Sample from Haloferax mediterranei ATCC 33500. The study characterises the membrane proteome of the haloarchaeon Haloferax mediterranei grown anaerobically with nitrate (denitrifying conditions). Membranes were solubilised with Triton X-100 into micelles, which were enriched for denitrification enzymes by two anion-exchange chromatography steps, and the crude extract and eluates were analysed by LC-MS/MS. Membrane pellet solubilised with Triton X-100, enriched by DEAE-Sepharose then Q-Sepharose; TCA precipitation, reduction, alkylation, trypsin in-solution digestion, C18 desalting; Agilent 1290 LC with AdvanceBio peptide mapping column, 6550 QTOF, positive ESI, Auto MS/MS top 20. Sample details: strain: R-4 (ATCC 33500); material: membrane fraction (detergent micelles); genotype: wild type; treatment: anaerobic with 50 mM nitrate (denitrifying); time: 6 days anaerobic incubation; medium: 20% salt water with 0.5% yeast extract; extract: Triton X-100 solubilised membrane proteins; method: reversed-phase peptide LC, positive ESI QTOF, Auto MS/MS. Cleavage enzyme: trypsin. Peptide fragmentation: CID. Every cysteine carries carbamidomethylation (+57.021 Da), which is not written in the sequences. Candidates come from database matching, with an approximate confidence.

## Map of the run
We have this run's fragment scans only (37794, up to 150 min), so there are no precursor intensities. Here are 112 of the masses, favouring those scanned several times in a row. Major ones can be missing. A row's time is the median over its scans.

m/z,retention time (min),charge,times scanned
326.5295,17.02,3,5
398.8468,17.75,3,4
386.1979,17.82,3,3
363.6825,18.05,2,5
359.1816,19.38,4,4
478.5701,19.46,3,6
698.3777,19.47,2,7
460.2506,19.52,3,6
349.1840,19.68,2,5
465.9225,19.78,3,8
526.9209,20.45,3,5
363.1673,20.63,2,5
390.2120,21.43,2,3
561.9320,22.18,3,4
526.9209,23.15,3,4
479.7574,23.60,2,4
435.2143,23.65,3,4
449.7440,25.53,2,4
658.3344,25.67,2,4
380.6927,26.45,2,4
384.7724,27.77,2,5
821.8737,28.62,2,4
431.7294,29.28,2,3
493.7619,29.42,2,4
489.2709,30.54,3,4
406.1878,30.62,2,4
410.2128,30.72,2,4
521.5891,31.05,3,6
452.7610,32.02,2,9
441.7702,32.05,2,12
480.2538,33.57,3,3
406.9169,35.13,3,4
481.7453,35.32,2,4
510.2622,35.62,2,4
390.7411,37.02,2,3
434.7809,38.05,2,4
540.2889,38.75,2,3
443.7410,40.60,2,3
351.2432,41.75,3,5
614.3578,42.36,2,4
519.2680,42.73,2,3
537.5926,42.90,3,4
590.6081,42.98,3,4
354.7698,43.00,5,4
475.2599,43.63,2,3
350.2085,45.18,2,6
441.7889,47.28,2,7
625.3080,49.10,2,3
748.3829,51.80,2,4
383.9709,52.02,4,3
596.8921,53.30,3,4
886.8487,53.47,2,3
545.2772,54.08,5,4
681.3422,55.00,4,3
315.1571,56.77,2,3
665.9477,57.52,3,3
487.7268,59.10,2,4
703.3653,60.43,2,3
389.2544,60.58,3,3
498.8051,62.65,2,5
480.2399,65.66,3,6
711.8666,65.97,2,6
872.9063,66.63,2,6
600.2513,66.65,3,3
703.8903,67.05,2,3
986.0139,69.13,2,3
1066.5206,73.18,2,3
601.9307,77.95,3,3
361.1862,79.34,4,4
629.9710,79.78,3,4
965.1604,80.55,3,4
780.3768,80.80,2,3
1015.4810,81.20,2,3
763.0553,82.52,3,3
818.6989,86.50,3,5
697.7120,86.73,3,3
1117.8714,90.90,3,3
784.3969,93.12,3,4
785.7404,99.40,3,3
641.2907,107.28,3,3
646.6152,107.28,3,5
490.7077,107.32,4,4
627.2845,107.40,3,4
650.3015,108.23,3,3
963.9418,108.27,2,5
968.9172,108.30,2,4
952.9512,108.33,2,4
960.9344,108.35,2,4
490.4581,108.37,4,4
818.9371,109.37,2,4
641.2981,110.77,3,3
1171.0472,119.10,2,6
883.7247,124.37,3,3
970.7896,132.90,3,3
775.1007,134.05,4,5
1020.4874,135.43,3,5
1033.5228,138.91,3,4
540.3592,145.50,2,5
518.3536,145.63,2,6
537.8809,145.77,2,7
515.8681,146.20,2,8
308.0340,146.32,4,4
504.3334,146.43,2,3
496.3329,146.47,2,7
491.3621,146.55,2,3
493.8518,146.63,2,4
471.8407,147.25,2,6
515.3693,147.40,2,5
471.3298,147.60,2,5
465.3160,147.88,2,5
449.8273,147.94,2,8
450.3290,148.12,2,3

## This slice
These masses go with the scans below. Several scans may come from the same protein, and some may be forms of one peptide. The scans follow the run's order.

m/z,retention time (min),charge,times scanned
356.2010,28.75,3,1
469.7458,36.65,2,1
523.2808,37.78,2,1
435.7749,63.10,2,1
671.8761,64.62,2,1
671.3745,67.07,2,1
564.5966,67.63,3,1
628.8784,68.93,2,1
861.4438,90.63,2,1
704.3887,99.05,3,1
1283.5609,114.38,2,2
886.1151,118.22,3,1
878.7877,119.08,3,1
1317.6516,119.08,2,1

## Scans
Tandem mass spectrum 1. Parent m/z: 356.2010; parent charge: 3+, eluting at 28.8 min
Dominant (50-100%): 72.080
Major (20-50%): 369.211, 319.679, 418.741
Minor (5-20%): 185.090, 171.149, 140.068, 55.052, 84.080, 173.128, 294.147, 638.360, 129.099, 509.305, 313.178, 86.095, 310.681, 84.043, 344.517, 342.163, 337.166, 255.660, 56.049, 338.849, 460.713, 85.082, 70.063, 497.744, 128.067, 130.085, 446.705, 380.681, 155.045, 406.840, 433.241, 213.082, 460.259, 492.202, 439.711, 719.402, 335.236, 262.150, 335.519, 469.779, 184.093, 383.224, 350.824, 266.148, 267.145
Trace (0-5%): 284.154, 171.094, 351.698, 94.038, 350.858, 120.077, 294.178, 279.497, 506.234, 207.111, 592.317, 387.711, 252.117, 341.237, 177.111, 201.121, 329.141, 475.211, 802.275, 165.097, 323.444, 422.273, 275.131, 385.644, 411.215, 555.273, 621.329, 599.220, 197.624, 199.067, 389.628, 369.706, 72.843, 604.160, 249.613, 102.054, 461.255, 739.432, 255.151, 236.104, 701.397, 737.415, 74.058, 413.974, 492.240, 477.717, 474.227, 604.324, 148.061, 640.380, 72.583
Best match: ETVVESFKK - 0.90
Source protein: 2-oxoisovalerate dehydrogenase (pdhB1, I3R8Q7)
Peak annotations: Imm-V = 72.08, y6^2 = 369.21, y5^2 = 319.68, y7^2 = 418.74, Imm-K-NH3 = 84.08, y4 = 509.31, Imm-E-H2O = 84.04, y1-NH3 = 130.09, y8-H2O^2 = 460.26, y6-H2O = 719.40, y7^3 = 279.50, y3 = 422.27, a1 = 102.05, y6 = 737.42, int ESFK = 492.24

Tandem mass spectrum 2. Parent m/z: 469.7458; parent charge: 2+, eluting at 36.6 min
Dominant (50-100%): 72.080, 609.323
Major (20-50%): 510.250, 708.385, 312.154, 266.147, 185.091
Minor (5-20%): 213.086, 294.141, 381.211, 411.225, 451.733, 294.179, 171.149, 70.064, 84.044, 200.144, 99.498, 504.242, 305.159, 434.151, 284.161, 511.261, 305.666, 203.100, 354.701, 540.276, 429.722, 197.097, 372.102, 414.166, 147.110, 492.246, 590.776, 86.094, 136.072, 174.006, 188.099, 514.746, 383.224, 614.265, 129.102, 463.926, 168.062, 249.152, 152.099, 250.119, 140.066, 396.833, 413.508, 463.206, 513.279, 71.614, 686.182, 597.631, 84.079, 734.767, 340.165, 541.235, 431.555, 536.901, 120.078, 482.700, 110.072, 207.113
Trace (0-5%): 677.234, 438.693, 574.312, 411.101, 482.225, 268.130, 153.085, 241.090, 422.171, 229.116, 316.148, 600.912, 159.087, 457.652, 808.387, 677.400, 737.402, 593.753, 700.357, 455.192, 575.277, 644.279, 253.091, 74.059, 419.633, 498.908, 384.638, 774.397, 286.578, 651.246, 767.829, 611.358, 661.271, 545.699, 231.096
Compared with scan 1, the neutral mass is about 128.10 Da lighter. Shifted by that mass, divided by the ion's charge: that scan's y4 to 381.21 (y3 here), y6 to 609.32 (y5 here), y6^2 to 305.16 (y5^2 here).
Best match: ETVVESFK - 0.99
Source protein: 2-oxoisovalerate dehydrogenase (pdhB1, I3R8Q7)
Peak annotations: Imm-V = 72.08, y5 = 609.32, y4 = 510.25, y6 = 708.39, b3-H2O = 312.15, b2-H2O = 213.09, y3 = 381.21, b4-H2O = 411.23, y2 = 294.18, Imm-E-H2O = 84.04, y5^2 = 305.16, a2 = 203.10, y6^2 = 354.70, y1 = 147.11, y4-H2O = 492.25, y1-H2O = 129.10, Imm-K-NH3 = 84.08, Imm-F = 120.08, int VES = 316.15, Imm-T = 74.06, b2 = 231.10

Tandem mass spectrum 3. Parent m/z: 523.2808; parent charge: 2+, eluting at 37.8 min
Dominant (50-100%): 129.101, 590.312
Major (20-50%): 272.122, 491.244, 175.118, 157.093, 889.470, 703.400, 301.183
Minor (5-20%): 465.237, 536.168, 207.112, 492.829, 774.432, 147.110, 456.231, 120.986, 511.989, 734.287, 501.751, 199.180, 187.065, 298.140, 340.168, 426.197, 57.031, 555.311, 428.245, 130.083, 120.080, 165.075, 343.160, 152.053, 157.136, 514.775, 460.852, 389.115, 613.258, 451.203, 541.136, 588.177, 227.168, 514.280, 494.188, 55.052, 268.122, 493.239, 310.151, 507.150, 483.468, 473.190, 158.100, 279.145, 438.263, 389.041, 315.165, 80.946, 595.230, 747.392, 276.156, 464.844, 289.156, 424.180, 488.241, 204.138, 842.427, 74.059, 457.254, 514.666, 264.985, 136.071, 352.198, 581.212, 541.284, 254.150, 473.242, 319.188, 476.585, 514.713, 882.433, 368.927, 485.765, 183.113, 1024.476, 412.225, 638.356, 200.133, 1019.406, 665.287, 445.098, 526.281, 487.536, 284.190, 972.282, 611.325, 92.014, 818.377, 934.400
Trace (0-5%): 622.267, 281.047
Best match: GVDALVTGEGK - 0.99
Source protein: NGG1p interacting factor 3 (HFX_2308, I3R6Y5)
Peak annotations: a2 = 129.10, y6 = 590.31, b3 = 272.12, y5 = 491.24, y9 = 889.47, y7 = 703.40, y8 = 774.43, y1 = 147.11, b6 = 555.31, b4 = 343.16, prec-NH3^2 = 514.78, prec-H2O^2 = 514.28, y3-H2O = 315.17, y2 = 204.14, b9 = 842.43, Imm-T = 74.06, y7^2 = 352.20, y5-H2O = 473.24, y10-H2O^2 = 485.77, b7-H2O = 638.36

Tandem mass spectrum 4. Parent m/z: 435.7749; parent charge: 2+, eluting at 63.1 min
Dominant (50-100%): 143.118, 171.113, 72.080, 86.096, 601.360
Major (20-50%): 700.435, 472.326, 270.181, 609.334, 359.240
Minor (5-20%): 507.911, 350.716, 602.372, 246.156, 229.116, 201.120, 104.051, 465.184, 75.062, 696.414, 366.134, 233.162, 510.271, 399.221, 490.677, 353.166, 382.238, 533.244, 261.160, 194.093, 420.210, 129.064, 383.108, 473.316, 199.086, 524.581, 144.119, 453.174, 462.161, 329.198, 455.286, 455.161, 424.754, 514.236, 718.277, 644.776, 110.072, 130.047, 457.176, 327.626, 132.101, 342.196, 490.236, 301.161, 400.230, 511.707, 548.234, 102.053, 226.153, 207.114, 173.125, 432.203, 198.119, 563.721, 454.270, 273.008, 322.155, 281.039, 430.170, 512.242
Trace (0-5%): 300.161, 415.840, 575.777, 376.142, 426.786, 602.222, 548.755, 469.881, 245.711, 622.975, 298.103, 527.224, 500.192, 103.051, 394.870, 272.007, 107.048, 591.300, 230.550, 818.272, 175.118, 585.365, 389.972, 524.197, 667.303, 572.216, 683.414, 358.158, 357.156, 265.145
Best match: GIVELIAR - 0.99
Source protein: Chorismate mutase (pheA1, I3R4F0)
Peak annotations: a2 = 143.12, b2 = 171.11, Imm-V = 72.08, Imm-L/I = 86.10, y5 = 601.36, y6 = 700.44, y4 = 472.33, b3 = 270.18, y3 = 359.24, y6^2 = 350.72, y2 = 246.16, int VE = 229.12, b4 = 399.22, int IVEL = 455.29, Imm-E = 102.05, y1 = 175.12, y6-NH3 = 683.41

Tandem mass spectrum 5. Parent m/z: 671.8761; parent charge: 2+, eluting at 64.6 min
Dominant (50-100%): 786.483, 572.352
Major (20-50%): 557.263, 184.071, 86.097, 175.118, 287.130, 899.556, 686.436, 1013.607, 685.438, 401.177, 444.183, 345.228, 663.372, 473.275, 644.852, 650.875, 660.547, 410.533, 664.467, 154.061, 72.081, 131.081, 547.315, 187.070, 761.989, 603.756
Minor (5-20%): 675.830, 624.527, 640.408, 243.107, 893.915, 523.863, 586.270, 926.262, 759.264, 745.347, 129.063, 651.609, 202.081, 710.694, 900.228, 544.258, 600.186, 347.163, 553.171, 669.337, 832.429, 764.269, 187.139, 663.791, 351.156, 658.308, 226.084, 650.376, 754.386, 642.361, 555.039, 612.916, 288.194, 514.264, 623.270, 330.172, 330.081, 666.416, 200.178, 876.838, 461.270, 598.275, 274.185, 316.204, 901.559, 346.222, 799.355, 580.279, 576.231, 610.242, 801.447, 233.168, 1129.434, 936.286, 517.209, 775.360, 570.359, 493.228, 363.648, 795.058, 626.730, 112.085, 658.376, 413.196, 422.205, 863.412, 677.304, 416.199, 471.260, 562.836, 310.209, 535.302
Best match: [Carbamyl]-SAQNLTIVQAVR - 0.90
Source protein: 2-oxoisovalerate dehydrogenase (pdhB1, I3R8Q7)
Peak annotations: y7 = 786.48, y5 = 572.35, b5 = 557.26, b2-H2O = 184.07, Imm-L/I = 86.10, y1 = 175.12, y8 = 899.56, y9 = 1013.61, y6 = 685.44, b4 = 444.18, y3 = 345.23, prec-NH3^2 = 663.37, y4 = 473.28, Imm-V = 72.08, b2 = 202.08, b6 = 658.31, b7-NH3 = 754.39, y2 = 274.19, Imm-R-NH3 = 112.09

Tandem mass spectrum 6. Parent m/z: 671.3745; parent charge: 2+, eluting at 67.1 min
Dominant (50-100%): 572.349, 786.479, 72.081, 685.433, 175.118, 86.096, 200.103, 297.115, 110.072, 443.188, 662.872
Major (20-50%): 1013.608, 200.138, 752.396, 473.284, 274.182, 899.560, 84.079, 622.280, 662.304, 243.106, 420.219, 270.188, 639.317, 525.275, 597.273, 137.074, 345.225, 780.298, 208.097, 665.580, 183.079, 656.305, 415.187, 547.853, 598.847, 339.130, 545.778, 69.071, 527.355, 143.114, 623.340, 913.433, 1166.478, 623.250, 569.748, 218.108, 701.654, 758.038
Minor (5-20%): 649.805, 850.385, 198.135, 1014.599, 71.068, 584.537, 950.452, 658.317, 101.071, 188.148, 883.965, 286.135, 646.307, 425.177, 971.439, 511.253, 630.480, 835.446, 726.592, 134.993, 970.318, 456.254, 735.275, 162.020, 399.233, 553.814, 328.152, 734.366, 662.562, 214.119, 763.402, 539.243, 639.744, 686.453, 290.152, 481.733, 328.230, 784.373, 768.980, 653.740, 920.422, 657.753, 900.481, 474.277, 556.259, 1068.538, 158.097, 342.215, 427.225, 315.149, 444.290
Against scan 5, the neutral mass is about 1.00 Da lighter. Recurring here: that scan's y2, y3, y4, y5, y6, y7, y8 and y9. Shifted by that mass: that scan's b4 to 443.19.
Best match: [Acetyl]-SAQNLTIVQAVR - 0.99
Source protein: 2-oxoisovalerate dehydrogenase (pdhB1, I3R8Q7)
Peak annotations: y5 = 572.35, y7 = 786.48, Imm-V = 72.08, y6 = 685.43, y1 = 175.12, Imm-L/I = 86.10, b4 = 443.19, prec-NH3^2 = 662.87, y9 = 1013.61, b7-H2O = 752.40, y4 = 473.28, y2 = 274.18, y8 = 899.56, b6-H2O = 639.32, y3 = 345.23, b2-H2O = 183.08, Imm-Q = 101.07, b4-H2O = 425.18, y4-NH3 = 456.25, b5-NH3 = 539.24

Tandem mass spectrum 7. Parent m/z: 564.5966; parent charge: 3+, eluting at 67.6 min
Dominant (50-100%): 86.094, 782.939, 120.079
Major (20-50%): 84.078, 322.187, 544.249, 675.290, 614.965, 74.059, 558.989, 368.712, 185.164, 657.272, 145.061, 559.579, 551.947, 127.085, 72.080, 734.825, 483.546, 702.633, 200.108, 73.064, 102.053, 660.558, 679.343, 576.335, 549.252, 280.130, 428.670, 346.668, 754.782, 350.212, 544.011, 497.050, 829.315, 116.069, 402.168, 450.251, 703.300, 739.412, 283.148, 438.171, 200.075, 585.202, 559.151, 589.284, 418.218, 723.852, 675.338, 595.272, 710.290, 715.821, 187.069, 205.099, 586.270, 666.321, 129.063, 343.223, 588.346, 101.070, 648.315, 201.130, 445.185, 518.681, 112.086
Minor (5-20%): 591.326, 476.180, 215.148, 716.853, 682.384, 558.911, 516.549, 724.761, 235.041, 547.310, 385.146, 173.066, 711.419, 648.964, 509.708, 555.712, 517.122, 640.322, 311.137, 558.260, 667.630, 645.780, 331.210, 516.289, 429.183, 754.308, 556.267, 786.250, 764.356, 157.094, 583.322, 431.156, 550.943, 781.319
Best match: none found

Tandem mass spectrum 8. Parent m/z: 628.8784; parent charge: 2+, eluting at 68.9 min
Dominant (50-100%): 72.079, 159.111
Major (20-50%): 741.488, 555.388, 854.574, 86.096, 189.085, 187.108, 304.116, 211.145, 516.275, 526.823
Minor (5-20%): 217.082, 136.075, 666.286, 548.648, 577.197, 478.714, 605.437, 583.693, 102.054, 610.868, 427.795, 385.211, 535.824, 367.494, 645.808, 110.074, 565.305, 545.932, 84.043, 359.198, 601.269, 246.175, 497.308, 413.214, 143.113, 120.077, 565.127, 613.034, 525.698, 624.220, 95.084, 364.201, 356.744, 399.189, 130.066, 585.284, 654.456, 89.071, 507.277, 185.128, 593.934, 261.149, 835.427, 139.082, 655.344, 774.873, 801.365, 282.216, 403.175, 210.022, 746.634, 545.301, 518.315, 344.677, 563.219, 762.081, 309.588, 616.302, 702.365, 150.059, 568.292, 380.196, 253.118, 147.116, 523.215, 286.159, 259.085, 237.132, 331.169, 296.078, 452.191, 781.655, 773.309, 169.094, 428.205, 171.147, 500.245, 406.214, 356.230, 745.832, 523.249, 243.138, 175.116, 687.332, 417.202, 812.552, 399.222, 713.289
Best match: VSSELSVPIVVK - 0.90
Source protein: Isopentenyl-diphosphate delta-isomerase (idiB_1, I3R9V0)
Peak annotations: Imm-V = 72.08, a2 = 159.11, y7 = 741.49, y5 = 555.39, y8 = 854.57, Imm-L/I = 86.10, b2 = 187.11, int SSE = 304.12, b5 = 516.28, y10-H2O^2 = 526.82, Imm-E = 102.05, y8^2 = 427.80, y10^2 = 535.82, b6-H2O = 585.28, y6 = 654.46, b4 = 403.18, b7 = 702.37, b2-H2O = 169.09, int SSEL = 417.20

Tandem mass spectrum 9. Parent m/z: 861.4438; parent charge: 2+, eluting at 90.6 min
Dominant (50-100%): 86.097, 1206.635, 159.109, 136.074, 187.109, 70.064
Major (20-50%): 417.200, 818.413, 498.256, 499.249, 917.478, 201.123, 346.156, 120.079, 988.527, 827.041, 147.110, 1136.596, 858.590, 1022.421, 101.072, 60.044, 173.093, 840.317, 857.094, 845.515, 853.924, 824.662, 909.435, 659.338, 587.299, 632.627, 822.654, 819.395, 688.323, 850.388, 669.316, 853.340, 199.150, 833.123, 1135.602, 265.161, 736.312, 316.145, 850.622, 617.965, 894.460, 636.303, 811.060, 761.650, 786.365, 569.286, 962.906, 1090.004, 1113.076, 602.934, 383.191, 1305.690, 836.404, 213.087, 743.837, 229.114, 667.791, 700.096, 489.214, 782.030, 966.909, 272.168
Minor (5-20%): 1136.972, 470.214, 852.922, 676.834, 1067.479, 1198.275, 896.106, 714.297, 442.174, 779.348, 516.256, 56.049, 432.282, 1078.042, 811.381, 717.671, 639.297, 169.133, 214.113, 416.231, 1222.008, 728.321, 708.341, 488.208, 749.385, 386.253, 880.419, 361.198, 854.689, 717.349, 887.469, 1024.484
Best match: SVETVAFAVDAAEATIK - 0.90
Source protein: NGG1p interacting factor 3 (HFX_2308, I3R6Y5)
Peak annotations: Imm-L/I = 86.10, y12 = 1206.64, a2 = 159.11, b2 = 187.11, b4 = 417.20, y8 = 818.41, b5-H2O = 498.26, y9 = 917.48, Imm-F = 120.08, y10 = 988.53, y1 = 147.11, y11+i = 1136.60, a1 = 60.04, b6 = 587.30, y11 = 1135.60, b3 = 316.15, b6-H2O = 569.29, y13 = 1305.69, prec-NH3^2 = 852.92, b5 = 516.26, y4 = 432.28

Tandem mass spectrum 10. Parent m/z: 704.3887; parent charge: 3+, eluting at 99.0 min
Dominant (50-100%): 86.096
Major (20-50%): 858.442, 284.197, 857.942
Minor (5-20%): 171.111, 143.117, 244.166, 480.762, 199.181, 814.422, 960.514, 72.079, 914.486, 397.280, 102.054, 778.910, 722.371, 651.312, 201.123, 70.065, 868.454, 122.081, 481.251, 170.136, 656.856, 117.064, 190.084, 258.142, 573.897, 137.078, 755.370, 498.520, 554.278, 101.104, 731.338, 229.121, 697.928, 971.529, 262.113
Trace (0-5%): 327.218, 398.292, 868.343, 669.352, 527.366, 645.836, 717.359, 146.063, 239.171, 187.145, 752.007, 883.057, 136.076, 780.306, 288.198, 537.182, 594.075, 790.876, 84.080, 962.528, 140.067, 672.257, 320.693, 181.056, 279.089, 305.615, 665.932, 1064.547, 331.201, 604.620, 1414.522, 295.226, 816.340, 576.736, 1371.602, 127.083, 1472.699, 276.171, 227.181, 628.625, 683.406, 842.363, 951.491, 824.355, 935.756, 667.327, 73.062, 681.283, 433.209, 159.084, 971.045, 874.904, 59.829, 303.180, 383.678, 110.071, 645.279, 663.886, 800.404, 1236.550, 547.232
Best match: GLLISAIRDPDPVIFMEPK - 0.99
Source protein: 2-oxoisovalerate dehydrogenase (pdhB1, I3R8Q7)
Peak annotations: Imm-L/I = 86.10, y15^2+i = 858.44, b3 = 284.20, y15^2 = 857.94, b2 = 171.11, a2 = 143.12, y2 = 244.17, y8^2 = 480.76, y14^2 = 814.42, y8 = 960.51, Imm-V = 72.08, y16^2 = 914.49, b4 = 397.28, Imm-E = 102.05, y13^2 = 778.91, y12^2 = 722.37, y5 = 651.31, int IS = 201.12, Imm-P = 70.07, int PVIFME = 717.36, Imm-K-NH3 = 84.08, y17-NH3^2 = 962.53, y17^2 = 971.05

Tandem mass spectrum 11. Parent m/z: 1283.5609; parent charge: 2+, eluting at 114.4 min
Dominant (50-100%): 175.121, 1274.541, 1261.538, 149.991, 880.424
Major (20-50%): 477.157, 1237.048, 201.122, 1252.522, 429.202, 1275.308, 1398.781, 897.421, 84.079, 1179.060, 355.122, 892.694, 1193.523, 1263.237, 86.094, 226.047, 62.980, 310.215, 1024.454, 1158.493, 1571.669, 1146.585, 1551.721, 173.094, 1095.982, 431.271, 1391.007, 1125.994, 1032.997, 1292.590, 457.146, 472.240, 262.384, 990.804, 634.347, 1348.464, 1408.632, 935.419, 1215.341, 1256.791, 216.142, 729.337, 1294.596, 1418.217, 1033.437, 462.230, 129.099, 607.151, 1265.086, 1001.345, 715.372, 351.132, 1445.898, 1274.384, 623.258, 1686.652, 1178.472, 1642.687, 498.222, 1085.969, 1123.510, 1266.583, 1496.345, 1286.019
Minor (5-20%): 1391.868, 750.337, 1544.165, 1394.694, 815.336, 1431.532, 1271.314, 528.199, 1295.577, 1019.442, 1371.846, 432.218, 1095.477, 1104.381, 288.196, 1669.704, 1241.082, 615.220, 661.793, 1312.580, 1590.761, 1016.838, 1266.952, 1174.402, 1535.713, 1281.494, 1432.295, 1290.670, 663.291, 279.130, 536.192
Best match: unassigned

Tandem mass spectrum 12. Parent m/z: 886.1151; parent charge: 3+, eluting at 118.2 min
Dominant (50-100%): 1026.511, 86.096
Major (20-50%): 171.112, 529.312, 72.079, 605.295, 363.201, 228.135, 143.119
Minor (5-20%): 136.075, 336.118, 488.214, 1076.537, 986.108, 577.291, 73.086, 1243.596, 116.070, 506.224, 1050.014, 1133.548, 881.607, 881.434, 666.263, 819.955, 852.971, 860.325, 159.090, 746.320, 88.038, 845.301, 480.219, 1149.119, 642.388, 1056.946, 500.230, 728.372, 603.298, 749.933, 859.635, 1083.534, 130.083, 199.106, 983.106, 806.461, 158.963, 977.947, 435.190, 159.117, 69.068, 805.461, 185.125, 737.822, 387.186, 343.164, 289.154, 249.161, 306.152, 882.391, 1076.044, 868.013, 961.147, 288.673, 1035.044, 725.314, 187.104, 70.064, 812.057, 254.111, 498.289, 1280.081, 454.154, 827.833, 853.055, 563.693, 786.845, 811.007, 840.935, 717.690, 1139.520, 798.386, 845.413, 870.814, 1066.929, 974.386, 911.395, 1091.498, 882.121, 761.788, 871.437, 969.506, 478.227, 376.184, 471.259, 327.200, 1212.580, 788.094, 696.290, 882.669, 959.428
Best match: VAGYDVPYPLYALEDYYLPSVAR with a sodium ion in place of a proton (+21.982 Da) (unlocalised) - 0.40
Source protein: 2-oxoisovalerate dehydrogenase (pdhB1, I3R8Q7), if the peptide is right
Peak annotations: y17^2 = 1026.51, Imm-L/I = 86.10, b2 = 171.11, y5 = 529.31, Imm-V = 72.08, b6 = 605.30, b3 = 228.14, a2 = 143.12, Imm-Y = 136.08, int GYD = 336.12, b5-H2O = 488.21, y18^2+i = 1076.54, y21^2 = 1243.60, b5 = 506.22, y19^2 = 1133.55, Imm-D = 88.04, y6 = 642.39, y9 = 1083.53, y7+i = 806.46, int GYDV = 435.19, y7 = 805.46, y18^2 = 1076.04, Imm-P = 70.06, a5 = 478.23, int PYPL = 471.26

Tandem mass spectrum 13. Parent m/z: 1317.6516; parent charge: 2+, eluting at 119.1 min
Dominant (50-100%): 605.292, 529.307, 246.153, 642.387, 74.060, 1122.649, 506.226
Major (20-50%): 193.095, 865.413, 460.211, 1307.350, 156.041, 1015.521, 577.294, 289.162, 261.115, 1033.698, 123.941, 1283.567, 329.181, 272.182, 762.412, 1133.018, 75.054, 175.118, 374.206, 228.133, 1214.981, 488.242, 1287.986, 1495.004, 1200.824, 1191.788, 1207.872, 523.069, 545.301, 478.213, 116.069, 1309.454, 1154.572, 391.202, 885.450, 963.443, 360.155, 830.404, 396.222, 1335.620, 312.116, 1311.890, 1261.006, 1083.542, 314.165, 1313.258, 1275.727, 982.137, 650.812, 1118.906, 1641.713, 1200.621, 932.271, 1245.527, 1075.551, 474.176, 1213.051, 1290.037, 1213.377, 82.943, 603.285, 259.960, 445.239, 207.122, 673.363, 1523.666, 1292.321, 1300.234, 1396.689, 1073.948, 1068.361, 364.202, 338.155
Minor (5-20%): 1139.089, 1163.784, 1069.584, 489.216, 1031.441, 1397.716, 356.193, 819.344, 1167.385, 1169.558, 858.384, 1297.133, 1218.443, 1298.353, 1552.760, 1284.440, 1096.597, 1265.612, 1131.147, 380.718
Best match: VAGYDVPYPLYALEDYYLPSVAR - 0.90
Source protein: 2-oxoisovalerate dehydrogenase (pdhB1, I3R8Q7)
Peak annotations: b6 = 605.29, y5 = 529.31, y2 = 246.15, y6 = 642.39, b5 = 506.23, b8 = 865.41, y17^2 = 1015.52, a6 = 577.29, y1 = 175.12, int YPL = 374.21, b3 = 228.13, b4 = 391.20, y15^2 = 885.45, y9 = 1083.54, b10 = 1075.55, y12 = 1396.69

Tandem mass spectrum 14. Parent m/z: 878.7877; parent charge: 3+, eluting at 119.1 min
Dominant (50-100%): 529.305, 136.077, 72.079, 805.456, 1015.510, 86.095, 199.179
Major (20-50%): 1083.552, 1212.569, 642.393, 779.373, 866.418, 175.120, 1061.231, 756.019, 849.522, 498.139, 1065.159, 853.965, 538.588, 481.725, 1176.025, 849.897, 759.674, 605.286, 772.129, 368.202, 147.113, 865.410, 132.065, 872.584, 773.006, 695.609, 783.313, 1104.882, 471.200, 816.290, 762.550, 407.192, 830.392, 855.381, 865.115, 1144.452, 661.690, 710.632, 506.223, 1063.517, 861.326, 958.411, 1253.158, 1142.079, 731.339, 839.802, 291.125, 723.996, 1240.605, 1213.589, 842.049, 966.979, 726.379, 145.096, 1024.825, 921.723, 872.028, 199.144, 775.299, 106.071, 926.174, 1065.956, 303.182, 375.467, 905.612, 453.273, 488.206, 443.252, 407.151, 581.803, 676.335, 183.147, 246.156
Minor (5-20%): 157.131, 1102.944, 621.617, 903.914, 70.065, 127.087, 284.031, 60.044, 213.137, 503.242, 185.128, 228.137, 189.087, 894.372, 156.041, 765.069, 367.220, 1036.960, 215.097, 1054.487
Same neutral mass as scan 13, in a different charge state and at about the same time. Shared peaks include that scan's b6, b8, y1, y2, y5, y6, y9 and y17^2.
Best match: VAGYDVPYPLYALEDYYLPSVAR - 0.90
Source protein: 2-oxoisovalerate dehydrogenase (pdhB1, I3R8Q7)
Peak annotations: y5 = 529.31, Imm-Y = 136.08, Imm-V = 72.08, y7 = 805.46, y17^2 = 1015.51, Imm-L/I = 86.10, y9 = 1083.55, y10 = 1212.57, y6 = 642.39, y1 = 175.12, b6 = 605.29, b8 = 865.41, b5 = 506.22, y16^2 = 966.98, b5-H2O = 488.21, y2 = 246.16, Imm-P = 70.07, Imm-S = 60.04, b3 = 228.14

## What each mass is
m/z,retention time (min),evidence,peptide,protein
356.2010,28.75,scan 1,ETVVESFKK,pdhB1
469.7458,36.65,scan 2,ETVVESFK,pdhB1
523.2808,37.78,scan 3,GVDALVTGEGK,NGG1p interacting factor 3 (I3R6Y5)
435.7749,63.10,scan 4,GIVELIAR,pheA1
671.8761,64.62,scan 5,[Carbamyl]-SAQNLTIVQAVR,pdhB1
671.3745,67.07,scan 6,[Acetyl]-SAQNLTIVQAVR,pdhB1
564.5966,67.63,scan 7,not assigned,-
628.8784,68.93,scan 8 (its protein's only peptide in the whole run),VSSELSVPIVVK,Isopentenyl-diphosphate delta-isomerase (I3R9V0) (rests on one peptide)
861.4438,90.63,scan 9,SVETVAFAVDAAEATIK,NGG1p interacting factor 3 (I3R6Y5)
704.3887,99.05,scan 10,GLLISAIRDPDPVIFMEPK,pdhB1
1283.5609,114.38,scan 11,not assigned,-
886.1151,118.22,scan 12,"VAGYDVPYPLYALEDYYLPSVAR and a sodium ion in place of a proton (+21.982 Da), position not fixed by the fragments (only a guess)","pdhB1, if the peptide is right"
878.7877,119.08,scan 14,VAGYDVPYPLYALEDYYLPSVAR,pdhB1
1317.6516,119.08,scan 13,VAGYDVPYPLYALEDYYLPSVAR,pdhB1

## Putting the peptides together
- Scans 1, 2, 5, 6, 10, 13 and 14: 5 peptides of 2-oxoisovalerate dehydrogenase (pdhB1, I3R8Q7). These scans cover residues 2-13, 158-176, 247-255 and 294-316 of its 327 residues. Scan 12 may belong here too.
- Scans 3 and 9: 2 peptides of NGG1p interacting factor 3 (HFX_2308, I3R6Y5). These scans cover residues 37-53 and 193-203 of its 253 residues.